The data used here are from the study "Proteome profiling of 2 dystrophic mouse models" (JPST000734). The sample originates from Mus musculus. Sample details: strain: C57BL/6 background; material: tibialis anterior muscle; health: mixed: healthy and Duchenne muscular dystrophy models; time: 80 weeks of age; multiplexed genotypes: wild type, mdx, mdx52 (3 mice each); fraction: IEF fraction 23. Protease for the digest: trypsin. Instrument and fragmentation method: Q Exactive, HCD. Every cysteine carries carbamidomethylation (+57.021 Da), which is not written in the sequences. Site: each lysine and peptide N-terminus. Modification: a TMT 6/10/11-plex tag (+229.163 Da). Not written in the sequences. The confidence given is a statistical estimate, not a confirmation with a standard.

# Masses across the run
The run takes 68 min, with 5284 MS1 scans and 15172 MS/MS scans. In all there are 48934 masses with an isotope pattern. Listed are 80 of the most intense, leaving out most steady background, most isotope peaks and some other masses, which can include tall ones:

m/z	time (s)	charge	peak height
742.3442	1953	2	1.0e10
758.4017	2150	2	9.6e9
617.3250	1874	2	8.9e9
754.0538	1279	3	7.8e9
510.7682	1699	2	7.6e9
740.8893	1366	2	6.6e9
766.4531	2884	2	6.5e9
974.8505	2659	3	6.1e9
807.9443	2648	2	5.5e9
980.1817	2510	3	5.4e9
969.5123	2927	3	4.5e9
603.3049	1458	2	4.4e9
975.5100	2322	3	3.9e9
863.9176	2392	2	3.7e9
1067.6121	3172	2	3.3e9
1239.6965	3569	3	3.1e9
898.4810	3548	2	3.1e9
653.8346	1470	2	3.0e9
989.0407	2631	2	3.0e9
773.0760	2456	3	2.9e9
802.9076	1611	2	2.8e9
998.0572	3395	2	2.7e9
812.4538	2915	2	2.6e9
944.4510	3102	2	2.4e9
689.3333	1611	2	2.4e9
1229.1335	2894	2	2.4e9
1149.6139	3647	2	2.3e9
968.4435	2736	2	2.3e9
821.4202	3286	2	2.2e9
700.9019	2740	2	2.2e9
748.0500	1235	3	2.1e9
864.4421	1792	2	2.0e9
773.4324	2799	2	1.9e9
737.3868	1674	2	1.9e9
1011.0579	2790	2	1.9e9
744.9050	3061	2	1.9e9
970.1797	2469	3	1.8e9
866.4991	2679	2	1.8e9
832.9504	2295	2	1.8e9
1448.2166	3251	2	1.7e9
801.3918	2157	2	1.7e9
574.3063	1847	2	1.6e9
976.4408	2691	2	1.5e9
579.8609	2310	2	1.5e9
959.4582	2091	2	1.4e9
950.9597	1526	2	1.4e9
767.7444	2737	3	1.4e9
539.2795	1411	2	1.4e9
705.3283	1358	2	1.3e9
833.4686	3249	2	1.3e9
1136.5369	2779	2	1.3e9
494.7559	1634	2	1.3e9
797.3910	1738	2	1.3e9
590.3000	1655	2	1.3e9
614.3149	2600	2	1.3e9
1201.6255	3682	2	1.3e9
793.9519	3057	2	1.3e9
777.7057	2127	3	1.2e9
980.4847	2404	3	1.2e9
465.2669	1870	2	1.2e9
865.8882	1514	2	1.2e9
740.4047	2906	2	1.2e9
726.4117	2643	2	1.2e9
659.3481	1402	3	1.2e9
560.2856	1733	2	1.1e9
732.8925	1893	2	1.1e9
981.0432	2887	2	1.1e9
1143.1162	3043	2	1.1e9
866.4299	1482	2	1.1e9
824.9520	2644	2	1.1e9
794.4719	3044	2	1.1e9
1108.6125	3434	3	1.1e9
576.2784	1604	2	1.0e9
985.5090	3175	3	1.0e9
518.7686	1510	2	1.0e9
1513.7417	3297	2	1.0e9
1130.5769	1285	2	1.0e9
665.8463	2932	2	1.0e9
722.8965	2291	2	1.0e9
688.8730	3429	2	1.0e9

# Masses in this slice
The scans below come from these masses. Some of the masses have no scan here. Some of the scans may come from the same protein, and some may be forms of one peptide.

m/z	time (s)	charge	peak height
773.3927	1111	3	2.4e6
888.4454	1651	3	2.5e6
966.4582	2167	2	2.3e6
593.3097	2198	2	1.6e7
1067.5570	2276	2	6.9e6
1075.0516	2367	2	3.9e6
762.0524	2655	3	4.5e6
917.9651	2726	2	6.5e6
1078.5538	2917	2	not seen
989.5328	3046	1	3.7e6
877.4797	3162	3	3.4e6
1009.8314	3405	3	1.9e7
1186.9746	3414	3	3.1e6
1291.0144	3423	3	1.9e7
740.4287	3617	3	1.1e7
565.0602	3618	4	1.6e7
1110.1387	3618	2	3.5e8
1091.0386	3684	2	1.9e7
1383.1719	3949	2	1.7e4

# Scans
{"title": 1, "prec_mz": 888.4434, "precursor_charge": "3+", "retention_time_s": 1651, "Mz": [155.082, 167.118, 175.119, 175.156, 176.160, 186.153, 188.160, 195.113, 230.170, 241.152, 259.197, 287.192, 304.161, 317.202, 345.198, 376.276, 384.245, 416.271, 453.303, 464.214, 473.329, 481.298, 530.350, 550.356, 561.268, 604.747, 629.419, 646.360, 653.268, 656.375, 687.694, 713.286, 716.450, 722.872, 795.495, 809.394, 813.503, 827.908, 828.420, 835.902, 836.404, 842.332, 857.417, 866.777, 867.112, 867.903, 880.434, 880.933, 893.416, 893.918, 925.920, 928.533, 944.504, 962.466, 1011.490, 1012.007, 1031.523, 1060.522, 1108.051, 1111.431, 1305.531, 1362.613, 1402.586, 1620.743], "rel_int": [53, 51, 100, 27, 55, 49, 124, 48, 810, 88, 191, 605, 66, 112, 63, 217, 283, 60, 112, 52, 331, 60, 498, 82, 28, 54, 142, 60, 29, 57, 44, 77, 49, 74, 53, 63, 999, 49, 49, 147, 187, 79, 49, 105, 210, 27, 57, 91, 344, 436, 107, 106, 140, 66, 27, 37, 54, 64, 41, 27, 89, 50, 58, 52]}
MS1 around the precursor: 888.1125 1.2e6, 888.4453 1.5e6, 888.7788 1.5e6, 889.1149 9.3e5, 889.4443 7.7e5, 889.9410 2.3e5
Shortlist:
1) GPPPPPGDENREM(+15.99)DDPSVGPK selected as M+1: 0.75
2) GPPPPPGDEN(+0.98)REM(+15.99)DDPSVGPK: 0.10
Peak labels for the leading candidate:
155.082 → int. PG
167.118 → int. PP-28
195.113 → int. PP
230.170 → whole tag
259.197 → a1
287.192 → b1
376.276 → y1
384.245 → b2
453.303 → a3
464.214 → int. PPPGD
473.329 → y2
481.298 → b3
530.350 → y3
561.268 → int. PPPPGD
629.419 → y4
716.450 → y5
795.495 → y6-18
813.503 → y6
866.777 → precursor-64^3
867.112 → precursor-64^3 13C
867.903 → b14^2
928.533 → y7
944.504 → b8

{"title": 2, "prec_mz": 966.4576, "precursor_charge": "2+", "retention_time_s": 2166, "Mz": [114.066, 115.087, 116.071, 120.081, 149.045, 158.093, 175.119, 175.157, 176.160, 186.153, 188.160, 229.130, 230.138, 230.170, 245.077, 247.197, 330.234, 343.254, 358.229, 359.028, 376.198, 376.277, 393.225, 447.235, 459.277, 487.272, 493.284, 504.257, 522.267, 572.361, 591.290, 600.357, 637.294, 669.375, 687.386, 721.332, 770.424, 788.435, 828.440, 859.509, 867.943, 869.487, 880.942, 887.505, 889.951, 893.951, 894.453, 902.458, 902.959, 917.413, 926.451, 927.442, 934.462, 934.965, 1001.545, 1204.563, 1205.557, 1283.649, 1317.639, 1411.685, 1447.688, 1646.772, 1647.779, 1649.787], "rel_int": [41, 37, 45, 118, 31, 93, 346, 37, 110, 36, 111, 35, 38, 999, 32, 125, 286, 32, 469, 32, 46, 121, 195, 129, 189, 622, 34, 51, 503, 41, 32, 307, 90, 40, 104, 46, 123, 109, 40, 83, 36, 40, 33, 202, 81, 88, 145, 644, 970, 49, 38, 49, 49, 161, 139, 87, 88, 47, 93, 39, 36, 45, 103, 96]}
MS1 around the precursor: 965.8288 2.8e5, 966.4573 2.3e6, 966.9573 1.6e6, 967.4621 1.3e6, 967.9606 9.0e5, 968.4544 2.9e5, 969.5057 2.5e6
Shortlist:
1) QELSTVNM(+15.99)M(+15.99)DEFAR: 0.99
Peak labels:
120.081 → immonium F
158.093 → y1-17
175.119 → y1
229.130 → y2-17
230.170 → whole tag
245.077 → int. DE
330.234 → a1
358.229 → b1
376.198 → y3-17
393.225 → y3
459.277 → a2
487.272 → b2
504.257 → y4-18
522.267 → y4
572.361 → a3
600.357 → b3
637.294 → y5
669.375 → b4-18
687.386 → b4
770.424 → b5-18
788.435 → b5
859.509 → a6
869.487 → b6-18
887.505 → b6
934.462 → precursor-64^2
1001.545 → b7

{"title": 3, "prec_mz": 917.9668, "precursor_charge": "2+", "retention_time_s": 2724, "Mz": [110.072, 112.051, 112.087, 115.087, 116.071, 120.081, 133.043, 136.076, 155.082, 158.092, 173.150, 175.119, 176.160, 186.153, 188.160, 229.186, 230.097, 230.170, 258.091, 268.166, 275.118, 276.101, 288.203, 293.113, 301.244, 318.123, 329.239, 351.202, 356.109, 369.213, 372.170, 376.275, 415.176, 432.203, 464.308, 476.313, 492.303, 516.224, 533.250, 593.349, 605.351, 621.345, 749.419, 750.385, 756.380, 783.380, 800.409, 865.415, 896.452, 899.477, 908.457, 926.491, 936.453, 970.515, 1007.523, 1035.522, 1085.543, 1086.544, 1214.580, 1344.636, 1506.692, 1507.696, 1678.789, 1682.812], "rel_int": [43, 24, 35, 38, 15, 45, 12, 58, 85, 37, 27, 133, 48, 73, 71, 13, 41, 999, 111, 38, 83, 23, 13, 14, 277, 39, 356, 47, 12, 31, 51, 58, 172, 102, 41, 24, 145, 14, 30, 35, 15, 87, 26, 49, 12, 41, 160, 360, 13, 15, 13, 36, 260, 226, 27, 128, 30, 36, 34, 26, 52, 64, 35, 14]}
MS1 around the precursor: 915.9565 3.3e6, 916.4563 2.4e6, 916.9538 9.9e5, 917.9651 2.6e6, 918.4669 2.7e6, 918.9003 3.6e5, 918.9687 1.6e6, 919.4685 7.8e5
Shortlist:
1) VYEEDAVPGLTPCR: 0.99
Peak labels:
112.087 → immonium R-17
133.043 → immonium C(cam)
136.076 → immonium Y
155.082 → int. PG
158.092 → y1-17
175.119 → y1
230.097 → int. PC-28
230.170 → whole tag
258.091 → int. PC
268.166 → int. AVP
293.113 → int. YE
301.244 → a1
318.123 → y2-17
329.239 → b1
369.213 → int. PGLT
415.176 → y3-17
432.203 → y3
464.308 → a2
492.303 → b2
516.224 → y4-17
533.250 → y4
593.349 → a3
621.345 → b3
750.385 → b4
783.380 → y7-17
800.409 → y7
865.415 → b5
899.477 → y8
908.457 → a6
936.453 → b6
970.515 → y9
1007.523 → a7
1035.522 → b7
1085.543 → y10
1086.544 → y10 13C
1214.580 → y11
1506.692 → y13
1507.696 → y13 13C

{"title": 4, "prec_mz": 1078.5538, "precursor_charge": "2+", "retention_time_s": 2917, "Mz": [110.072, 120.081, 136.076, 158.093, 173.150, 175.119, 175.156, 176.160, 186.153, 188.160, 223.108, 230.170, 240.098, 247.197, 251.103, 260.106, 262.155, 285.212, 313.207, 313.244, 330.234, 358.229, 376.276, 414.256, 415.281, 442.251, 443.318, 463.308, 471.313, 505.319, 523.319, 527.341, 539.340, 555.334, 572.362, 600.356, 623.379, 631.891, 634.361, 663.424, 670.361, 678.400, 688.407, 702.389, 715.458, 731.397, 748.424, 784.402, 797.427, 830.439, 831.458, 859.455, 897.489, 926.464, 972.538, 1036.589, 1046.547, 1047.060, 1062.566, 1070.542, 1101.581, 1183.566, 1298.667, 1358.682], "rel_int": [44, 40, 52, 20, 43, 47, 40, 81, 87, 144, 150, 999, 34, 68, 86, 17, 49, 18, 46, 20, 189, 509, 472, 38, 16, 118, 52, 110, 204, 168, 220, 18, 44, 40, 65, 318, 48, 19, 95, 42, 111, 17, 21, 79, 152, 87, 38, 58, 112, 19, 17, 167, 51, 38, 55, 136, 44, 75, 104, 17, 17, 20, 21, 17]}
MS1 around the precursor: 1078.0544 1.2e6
Shortlist:
1) QLEMQLEQEYEEK selected as M+1: 0.99
Peak labels:
136.076 → immonium Y
230.170 → whole tag
260.106 → int. MQ
330.234 → a1
358.229 → b1
376.276 → y1
443.318 → a2
471.313 → b2
505.319 → y2
572.362 → a3
600.356 → b3
634.361 → y3
731.397 → b4
797.427 → y4
831.458 → a5
859.455 → b5
926.464 → y5
972.538 → b6
1101.581 → b7
1183.566 → y7
1358.682 → b9

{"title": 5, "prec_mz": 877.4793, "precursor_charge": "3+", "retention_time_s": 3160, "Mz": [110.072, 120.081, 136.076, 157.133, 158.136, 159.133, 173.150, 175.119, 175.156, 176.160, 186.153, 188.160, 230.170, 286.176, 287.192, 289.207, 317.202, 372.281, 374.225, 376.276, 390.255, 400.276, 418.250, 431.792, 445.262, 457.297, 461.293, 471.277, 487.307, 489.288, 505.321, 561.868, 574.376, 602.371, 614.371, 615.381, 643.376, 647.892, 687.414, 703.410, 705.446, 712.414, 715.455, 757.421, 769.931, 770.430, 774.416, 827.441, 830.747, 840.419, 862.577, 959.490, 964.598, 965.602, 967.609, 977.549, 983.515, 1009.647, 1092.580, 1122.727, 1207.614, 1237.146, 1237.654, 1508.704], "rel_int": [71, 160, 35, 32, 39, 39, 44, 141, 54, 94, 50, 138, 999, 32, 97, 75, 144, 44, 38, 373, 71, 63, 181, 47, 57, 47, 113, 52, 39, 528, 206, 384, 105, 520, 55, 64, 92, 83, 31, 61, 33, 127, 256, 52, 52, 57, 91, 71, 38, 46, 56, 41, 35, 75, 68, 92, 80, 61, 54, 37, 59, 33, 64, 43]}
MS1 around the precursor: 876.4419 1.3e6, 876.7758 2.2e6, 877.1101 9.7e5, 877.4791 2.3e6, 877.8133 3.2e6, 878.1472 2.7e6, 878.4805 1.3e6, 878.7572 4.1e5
Shortlist:
1) STAIIFDDDEGDLFKEK: 0.99
Peak labels:
120.081 → immonium F
230.170 → whole tag
286.176 → int. TAI
289.207 → a1
317.202 → b1
376.276 → y1
390.255 → a2
418.250 → b2
431.792 → y3^2
461.293 → a3
471.277 → b3-18
487.307 → y2-18
489.288 → b3
505.321 → y2
561.868 → y5^2
574.376 → a4
602.371 → b4
647.892 → y7^2
703.410 → y8-18^2
712.414 → y8^2
715.455 → b5
769.931 → y9^2
770.430 → y9^2 13C
827.441 → y10^2
862.577 → y3
977.549 → b7
1009.647 → y4
1092.580 → b8
1122.727 → y5
1207.614 → b9
1508.704 → b12

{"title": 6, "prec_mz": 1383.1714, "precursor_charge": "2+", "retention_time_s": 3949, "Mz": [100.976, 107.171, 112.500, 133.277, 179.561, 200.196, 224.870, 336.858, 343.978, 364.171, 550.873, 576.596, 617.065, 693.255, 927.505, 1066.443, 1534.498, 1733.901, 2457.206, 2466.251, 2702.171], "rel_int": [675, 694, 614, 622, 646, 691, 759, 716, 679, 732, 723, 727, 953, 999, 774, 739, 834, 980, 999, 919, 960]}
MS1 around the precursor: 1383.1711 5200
Shortlist: unknown

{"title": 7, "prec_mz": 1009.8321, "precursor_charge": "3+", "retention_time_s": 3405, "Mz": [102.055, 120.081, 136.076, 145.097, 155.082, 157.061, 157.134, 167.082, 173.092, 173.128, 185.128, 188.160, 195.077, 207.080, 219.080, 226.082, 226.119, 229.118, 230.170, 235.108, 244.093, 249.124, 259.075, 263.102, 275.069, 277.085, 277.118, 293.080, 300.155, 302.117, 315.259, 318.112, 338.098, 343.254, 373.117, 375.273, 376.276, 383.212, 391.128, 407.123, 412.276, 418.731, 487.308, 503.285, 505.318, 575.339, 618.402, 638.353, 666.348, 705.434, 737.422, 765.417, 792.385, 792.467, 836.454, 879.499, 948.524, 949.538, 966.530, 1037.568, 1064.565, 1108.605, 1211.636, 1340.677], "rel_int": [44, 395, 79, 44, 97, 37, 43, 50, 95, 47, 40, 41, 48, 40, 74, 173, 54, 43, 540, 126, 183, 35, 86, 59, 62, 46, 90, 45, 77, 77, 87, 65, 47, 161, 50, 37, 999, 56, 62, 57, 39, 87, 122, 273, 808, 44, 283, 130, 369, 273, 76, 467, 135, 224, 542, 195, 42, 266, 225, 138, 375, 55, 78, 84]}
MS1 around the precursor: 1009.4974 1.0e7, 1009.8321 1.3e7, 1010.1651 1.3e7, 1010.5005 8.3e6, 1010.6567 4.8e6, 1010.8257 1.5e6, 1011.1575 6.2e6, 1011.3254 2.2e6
Shortlist: no confident match

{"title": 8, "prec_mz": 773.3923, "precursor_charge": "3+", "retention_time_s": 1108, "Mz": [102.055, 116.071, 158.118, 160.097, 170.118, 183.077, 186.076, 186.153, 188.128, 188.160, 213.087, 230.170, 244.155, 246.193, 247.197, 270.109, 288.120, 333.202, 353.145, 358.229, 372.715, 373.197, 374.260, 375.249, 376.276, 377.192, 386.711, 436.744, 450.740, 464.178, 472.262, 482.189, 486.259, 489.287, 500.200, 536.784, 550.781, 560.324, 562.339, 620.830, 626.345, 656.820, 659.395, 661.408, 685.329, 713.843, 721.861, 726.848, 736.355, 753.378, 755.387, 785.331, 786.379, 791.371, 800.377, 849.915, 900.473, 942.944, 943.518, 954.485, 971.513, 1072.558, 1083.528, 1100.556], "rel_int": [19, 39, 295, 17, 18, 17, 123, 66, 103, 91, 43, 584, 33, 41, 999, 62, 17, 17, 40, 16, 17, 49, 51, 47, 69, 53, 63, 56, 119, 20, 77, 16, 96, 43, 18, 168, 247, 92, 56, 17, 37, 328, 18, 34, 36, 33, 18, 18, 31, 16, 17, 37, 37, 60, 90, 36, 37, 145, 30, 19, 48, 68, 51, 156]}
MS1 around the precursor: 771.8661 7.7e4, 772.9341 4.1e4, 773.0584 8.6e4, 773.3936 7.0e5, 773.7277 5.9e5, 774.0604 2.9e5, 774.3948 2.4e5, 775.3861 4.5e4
Shortlist: not identified

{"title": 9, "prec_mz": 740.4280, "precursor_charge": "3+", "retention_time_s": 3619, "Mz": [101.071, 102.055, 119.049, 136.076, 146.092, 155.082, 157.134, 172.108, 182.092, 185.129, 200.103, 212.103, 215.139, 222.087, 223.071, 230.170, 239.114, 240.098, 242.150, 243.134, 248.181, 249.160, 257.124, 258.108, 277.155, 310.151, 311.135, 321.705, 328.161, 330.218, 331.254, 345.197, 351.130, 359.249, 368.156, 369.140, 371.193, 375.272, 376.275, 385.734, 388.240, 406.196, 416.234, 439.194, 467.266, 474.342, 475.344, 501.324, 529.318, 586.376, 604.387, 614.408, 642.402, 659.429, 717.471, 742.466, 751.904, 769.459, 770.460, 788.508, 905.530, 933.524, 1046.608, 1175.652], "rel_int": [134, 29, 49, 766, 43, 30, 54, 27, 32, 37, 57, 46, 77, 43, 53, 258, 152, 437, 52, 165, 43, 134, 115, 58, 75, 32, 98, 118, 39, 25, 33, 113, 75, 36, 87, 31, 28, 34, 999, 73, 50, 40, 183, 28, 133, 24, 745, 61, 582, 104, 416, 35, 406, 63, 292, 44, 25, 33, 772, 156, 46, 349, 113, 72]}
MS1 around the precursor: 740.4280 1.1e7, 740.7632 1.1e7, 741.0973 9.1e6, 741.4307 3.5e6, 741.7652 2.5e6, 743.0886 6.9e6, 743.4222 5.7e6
Shortlist:
1) DALLQYLEQQALEVK: 0.99
Peak labels:
101.071 → immonium Q
102.055 → immonium E
136.076 → immonium Y
157.134 → int. AL-28
172.108 → int. QA-28
185.129 → int. AL
200.103 → int. QA
215.139 → int. LE-28
230.170 → whole tag
240.098 → int. EQ-18
242.150 → int. LQ
243.134 → int. LE
249.160 → int. YL-28
257.124 → int. QQ
258.108 → int. EQ
277.155 → int. YL
328.161 → int. QQA
345.197 → b1
359.249 → y1-17
371.193 → int. LEQ
376.275 → y1
388.240 → a2
406.196 → int. YLE
416.234 → b2
475.344 → y2
501.324 → a3
529.318 → b3
586.376 → y3-18
604.387 → y3
614.408 → a4
642.402 → b4
717.471 → y4
742.466 → a5
770.460 → b5
788.508 → y5
905.530 → a6
933.524 → b6
1046.608 → b7
1175.652 → b8

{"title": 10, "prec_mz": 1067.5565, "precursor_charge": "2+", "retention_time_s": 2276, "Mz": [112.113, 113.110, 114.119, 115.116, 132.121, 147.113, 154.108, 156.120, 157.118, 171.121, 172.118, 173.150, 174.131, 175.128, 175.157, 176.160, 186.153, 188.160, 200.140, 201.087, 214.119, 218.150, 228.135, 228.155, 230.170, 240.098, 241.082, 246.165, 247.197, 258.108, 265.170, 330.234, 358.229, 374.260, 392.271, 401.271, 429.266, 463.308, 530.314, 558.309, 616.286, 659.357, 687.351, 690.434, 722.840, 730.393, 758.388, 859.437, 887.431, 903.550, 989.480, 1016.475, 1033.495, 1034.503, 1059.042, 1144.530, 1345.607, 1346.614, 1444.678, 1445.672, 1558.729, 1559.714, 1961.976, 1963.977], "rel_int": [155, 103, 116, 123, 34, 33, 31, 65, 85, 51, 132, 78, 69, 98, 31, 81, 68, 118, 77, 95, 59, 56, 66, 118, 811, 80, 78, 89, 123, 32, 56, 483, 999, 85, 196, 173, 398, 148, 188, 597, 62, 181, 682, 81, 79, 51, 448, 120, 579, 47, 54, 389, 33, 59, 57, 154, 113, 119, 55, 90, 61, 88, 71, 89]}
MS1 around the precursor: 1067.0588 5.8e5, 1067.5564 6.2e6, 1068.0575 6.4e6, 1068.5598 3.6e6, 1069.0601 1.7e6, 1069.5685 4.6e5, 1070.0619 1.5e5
Shortlist: no reliable match

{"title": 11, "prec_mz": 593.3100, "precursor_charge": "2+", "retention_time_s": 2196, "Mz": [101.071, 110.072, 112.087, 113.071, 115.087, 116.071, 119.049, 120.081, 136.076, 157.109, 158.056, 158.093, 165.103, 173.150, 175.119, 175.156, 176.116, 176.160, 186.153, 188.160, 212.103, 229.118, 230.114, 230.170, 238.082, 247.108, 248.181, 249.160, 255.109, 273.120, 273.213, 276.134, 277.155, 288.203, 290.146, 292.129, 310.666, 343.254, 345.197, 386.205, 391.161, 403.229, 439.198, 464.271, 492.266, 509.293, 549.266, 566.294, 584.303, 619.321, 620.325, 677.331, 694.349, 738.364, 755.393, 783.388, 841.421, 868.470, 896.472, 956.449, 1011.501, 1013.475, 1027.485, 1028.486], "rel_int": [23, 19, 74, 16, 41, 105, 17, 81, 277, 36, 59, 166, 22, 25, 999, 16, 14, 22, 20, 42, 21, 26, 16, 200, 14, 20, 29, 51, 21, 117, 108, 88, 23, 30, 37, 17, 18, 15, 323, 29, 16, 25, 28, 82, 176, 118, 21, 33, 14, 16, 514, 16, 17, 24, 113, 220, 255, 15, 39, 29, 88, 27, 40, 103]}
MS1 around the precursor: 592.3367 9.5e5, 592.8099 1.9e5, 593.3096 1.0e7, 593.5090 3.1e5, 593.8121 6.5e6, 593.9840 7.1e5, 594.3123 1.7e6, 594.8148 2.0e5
Shortlist:
1) DFQYIDR: 0.99
Peak labels:
101.071 → immonium Q
112.087 → immonium R-17
120.081 → immonium F
136.076 → immonium Y
157.109 → y1-18
158.093 → y1-17
175.119 → y1
229.118 → int. ID
230.170 → whole tag
249.160 → int. YI-28
273.120 → y2-17
276.134 → int. FQ
277.155 → int. YI
290.146 → y2
292.129 → int. QY
345.197 → b1
386.205 → y3-17
403.229 → y3
439.198 → int. FQY
464.271 → a2
492.266 → b2
549.266 → y4-17
566.294 → y4
584.303 → precursor-18^2
620.325 → b3
677.331 → y5-17
694.349 → y5
755.393 → a4
783.388 → b4
841.421 → y6
896.472 → b5
1011.501 → b6

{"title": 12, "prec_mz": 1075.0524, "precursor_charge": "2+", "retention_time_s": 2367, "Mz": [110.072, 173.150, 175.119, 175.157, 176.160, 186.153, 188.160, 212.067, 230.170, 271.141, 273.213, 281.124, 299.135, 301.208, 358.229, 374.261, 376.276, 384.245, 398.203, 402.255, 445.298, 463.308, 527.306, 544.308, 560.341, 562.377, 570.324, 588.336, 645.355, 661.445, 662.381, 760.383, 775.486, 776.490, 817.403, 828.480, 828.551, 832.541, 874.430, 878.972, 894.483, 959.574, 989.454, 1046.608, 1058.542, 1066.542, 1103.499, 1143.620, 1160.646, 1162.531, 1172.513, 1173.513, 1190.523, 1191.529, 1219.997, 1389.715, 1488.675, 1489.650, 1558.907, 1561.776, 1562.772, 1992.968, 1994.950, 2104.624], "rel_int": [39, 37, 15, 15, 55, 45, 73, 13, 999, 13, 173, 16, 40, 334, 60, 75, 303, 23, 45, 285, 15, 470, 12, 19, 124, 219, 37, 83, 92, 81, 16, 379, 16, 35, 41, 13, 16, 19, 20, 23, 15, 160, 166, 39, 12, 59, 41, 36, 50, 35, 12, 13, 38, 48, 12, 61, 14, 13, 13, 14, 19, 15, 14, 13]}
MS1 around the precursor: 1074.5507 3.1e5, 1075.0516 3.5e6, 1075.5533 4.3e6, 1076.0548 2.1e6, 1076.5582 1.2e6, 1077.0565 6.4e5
Shortlist:
1) ATWGDGGDNSPSNVVSK: 0.99
Peak labels:
230.170 → whole tag
273.213 → a1
281.124 → int. NSP-18
299.135 → int. NSP
301.208 → b1
374.261 → a2
376.276 → y1
384.245 → b2-18
398.203 → int. PSNV
402.255 → b2
445.298 → y2-18
463.308 → y2
560.341 → a3
562.377 → y3
570.324 → b3-18
588.336 → b3
645.355 → b4
661.445 → y4
760.383 → b5
775.486 → y5
817.403 → b6
874.430 → b7
959.574 → y7
989.454 → b8
1046.608 → y8
1066.542 → precursor-17^2
1103.499 → b9
1143.620 → y9-17
1160.646 → y9
1162.531 → a10
1172.513 → b10-18
1173.513 → b10-17
1190.523 → b10
1191.529 → b10 13C
1389.715 → y12
1488.675 → b13
1561.776 → y14
1562.772 → y14 13C

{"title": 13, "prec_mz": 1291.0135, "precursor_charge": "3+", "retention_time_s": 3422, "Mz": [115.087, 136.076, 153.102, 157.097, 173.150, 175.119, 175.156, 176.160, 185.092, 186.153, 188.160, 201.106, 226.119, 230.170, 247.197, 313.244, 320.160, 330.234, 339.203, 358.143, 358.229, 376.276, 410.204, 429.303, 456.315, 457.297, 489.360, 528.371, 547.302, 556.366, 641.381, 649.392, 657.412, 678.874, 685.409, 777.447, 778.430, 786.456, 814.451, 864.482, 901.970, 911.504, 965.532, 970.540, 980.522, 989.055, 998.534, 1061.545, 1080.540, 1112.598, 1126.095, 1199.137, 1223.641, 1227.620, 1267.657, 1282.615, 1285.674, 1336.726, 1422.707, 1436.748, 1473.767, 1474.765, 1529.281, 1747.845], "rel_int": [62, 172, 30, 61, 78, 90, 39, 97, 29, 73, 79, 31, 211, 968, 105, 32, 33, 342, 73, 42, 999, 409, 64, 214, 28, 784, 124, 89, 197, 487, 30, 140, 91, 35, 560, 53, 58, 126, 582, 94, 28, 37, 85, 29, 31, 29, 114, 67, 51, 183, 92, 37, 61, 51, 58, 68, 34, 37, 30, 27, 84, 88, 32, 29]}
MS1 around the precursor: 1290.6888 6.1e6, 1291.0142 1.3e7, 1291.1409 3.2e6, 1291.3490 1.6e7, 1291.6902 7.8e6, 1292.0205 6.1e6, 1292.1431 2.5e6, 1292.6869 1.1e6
Shortlist:
1) QVVEEPSPQLPADKFSADFVDFTSQCLK selected as M+1: 0.99
Peak labels:
157.097 → int. PS-28
185.092 → int. PS
226.119 → int. PQ
230.170 → whole tag
330.234 → a1
339.203 → int. PQL
358.229 → b1
376.276 → y1
410.204 → int. PSPQ
429.303 → a2
457.297 → b2
489.360 → y2
528.371 → a3
556.366 → b3
641.381 → int. PADK
649.392 → y3
657.412 → a4
685.409 → b4
777.447 → y4
786.456 → a5
814.451 → b5
864.482 → y5
911.504 → b6
965.532 → y6
970.540 → a7
980.522 → b7-18
989.055 → b14^2
998.534 → b7
1112.598 → y7
1126.095 → y15^2
1199.137 → b18^2
1223.641 → b9
1227.620 → y8
1267.657 → y18^2
1336.726 → b10
1436.748 → y21^2
1473.767 → y10
1474.765 → y10 13C

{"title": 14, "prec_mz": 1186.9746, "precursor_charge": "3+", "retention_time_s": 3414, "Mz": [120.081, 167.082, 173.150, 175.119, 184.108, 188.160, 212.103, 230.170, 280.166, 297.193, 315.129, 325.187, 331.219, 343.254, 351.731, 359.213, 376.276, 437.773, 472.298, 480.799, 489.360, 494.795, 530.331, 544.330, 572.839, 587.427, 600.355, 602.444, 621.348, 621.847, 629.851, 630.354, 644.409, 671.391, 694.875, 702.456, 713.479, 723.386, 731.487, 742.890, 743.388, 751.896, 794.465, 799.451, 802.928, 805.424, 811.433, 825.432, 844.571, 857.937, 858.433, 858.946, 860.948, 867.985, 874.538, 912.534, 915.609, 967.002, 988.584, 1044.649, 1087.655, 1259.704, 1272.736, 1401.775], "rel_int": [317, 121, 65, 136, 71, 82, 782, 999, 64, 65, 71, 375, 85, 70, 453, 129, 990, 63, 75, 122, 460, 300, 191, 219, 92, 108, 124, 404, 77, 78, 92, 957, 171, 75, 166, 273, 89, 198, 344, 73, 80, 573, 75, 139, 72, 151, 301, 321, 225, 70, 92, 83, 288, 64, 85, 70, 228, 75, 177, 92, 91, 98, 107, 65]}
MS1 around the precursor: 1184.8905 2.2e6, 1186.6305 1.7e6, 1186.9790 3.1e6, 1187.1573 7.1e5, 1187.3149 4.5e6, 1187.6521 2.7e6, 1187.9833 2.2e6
Shortlist:
1) KDATNVGDEGGFAPNILENNEALELLK: 0.90
Peak labels:
120.081 → immonium F
184.108 → int. PN-28
212.103 → int. PN
230.170 → whole tag
315.129 → int. NEA
325.187 → int. PNI
351.731 → b2^2
376.276 → y1
437.773 → b4^2
489.360 → y2
494.795 → b5^2
544.330 → b6^2
572.839 → b7^2
587.427 → b1
602.444 → y3
621.348 → b8-18^2
621.847 → b8-18^2 13C
630.354 → b8^2
694.875 → b9^2
702.456 → b2
713.479 → y4-18
723.386 → b10^2
731.487 → y4
742.890 → b11-18^2
743.388 → b11-17^2
751.896 → b11^2
825.432 → b12^2
844.571 → y5
860.948 → b13^2
874.538 → b4
915.609 → y6
988.584 → b5
1044.649 → y7
1087.655 → b6
1259.704 → b8
1272.736 → y9
1401.775 → y10

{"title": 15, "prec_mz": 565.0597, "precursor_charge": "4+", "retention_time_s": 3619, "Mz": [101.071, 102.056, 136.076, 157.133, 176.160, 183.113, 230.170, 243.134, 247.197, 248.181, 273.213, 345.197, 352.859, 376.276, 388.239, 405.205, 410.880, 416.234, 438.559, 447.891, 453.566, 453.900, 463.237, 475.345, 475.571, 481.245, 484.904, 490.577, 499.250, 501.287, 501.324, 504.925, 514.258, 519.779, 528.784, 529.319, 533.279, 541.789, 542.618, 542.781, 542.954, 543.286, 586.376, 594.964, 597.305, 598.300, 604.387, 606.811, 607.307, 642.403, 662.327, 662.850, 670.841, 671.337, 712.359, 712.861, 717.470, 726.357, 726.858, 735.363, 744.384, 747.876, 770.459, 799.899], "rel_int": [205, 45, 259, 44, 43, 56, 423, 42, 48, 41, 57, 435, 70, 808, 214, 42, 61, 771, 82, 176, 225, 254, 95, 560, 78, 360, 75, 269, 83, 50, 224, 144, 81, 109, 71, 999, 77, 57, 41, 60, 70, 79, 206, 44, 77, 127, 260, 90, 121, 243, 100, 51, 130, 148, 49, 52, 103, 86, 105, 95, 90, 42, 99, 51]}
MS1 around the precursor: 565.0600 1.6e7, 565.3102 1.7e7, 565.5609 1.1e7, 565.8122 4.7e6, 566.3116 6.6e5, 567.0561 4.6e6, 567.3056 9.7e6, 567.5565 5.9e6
Compared with scan 9, this peptide measures about 37.95 Da heavier. The peaks in common include that scan's b2, b3, b4, b5, y1, y2, y3 and y4.
Shortlist:
1) DALLQYLEQQALEVK + a calcium ion in place of two protons (+37.947 Da) (site open): 0.90
Peak labels:
101.071 → immonium Q
102.056 → immonium E
136.076 → immonium Y
230.170 → whole tag
243.134 → int. LE
345.197 → b1
376.276 → y1
388.239 → a2
416.234 → b2
475.345 → y2
501.324 → a3
529.319 → b3
586.376 → y3-18
597.305 → y8-18^2
604.387 → y3
642.403 → b4
662.850 → y9^2
717.470 → y4
744.384 → y10^2
770.459 → b5
799.899 → y11-17^2

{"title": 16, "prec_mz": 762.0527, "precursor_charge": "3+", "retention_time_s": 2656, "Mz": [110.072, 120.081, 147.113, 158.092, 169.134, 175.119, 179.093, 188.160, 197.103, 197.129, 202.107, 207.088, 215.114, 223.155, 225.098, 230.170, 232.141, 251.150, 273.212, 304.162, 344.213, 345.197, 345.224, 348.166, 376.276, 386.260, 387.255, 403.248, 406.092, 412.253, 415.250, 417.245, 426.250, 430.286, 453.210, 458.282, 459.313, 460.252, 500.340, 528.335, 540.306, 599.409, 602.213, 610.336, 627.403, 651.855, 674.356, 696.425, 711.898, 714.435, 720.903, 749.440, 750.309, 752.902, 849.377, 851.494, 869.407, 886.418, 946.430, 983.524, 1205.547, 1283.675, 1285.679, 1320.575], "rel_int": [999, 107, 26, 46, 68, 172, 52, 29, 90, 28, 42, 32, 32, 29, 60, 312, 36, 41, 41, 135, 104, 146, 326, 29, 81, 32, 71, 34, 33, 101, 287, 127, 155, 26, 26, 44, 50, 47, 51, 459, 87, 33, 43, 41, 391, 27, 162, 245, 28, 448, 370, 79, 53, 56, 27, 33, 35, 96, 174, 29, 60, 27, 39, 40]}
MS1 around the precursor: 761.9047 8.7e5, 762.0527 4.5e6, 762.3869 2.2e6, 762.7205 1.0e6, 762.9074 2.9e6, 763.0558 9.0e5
Shortlist: unassigned

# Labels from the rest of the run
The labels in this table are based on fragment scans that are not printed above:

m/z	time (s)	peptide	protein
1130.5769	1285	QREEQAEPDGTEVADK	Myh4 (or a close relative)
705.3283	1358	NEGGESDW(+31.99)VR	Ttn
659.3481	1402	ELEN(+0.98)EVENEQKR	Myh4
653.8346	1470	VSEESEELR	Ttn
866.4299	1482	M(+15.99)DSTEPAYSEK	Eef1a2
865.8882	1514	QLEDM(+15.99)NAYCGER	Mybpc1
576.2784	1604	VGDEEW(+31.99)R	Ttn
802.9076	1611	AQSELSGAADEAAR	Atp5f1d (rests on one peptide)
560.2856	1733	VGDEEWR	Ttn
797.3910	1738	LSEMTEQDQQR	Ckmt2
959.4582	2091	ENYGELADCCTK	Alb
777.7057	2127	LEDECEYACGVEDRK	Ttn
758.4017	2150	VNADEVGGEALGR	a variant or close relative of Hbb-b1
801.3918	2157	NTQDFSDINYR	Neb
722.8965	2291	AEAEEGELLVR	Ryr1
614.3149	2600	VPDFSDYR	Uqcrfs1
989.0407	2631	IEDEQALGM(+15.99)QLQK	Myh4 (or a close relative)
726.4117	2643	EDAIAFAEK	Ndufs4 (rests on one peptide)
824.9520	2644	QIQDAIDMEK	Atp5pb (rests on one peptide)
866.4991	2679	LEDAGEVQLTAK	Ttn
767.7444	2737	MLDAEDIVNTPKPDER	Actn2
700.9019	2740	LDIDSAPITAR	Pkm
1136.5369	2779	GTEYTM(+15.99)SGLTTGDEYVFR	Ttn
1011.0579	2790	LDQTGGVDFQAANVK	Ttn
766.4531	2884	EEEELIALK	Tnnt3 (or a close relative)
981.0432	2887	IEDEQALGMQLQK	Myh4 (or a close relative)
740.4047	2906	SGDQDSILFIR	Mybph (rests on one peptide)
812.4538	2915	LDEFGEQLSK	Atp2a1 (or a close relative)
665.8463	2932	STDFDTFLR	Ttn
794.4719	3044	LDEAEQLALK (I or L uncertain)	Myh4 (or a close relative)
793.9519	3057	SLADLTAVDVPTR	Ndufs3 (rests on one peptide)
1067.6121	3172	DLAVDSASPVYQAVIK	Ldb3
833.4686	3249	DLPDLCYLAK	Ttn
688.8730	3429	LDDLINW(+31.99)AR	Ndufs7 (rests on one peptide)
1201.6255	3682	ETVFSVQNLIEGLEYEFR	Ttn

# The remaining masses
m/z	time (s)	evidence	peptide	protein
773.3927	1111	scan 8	unlabelled	-
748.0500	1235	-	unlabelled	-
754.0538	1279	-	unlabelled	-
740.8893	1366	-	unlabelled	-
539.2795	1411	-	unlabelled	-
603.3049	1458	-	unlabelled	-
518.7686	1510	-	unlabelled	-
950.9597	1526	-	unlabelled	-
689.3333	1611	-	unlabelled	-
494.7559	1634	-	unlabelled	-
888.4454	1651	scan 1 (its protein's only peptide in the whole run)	GPPPPPGDENREM(+15.99)DDPSVGPK selected as M+1 (uncertain)	Sf3b2 (rests on one peptide)
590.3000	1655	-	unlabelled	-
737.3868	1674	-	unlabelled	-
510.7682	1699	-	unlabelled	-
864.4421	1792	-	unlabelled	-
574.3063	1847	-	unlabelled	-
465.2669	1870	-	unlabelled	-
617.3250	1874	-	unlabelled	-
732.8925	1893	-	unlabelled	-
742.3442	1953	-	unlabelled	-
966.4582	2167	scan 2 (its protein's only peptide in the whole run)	QELSTVNM(+15.99)M(+15.99)DEFAR	Get1 (rests on one peptide)
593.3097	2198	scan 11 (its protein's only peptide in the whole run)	DFQYIDR	Epn2 (or a close relative) (rests on one peptide)
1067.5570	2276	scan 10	unlabelled	-
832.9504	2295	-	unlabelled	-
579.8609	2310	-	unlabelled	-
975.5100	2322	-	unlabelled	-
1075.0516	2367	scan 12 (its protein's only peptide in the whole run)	ATWGDGGDNSPSNVVSK	Snap23 (rests on one peptide)
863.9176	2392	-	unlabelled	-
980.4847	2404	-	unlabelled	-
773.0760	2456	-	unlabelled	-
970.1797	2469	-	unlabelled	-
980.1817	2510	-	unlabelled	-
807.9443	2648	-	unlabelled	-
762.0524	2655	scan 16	unlabelled	-
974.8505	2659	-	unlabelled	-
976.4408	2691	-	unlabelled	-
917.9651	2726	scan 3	VYEEDAVPGLTPCR	Uqcrc1
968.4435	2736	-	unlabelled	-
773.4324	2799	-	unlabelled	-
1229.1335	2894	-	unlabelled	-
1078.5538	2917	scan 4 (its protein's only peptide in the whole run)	QLEMQLEQEYEEK selected as M+1	Myo18b (rests on one peptide)
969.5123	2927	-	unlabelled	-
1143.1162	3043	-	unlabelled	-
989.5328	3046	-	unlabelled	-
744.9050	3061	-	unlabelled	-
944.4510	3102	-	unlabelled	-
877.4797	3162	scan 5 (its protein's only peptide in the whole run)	STAIIFDDDEGDLFKEK	Washc2 (rests on one peptide)
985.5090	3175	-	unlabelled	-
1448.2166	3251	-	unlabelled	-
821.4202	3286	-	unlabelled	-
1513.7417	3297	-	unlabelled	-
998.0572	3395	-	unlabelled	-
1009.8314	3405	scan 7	unlabelled	-
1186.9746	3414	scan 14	KDATNVGDEGGFAPNILENNEALELLK	Eno3
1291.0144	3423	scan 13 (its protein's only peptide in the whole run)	QVVEEPSPQLPADKFSADFVDFTSQCLK selected as M+1	Map2k6 (rests on one peptide)
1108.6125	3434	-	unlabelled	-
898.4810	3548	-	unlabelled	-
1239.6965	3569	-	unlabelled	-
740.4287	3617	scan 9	DALLQYLEQQALEVK	Tmod4
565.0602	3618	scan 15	DALLQYLEQQALEVK and a calcium ion in place of two protons (+37.947 Da), position not fixed by the fragments	Tmod4
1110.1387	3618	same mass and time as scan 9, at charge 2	DALLQYLEQQALEVK	Tmod4
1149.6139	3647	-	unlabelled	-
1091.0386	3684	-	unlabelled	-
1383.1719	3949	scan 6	unlabelled	-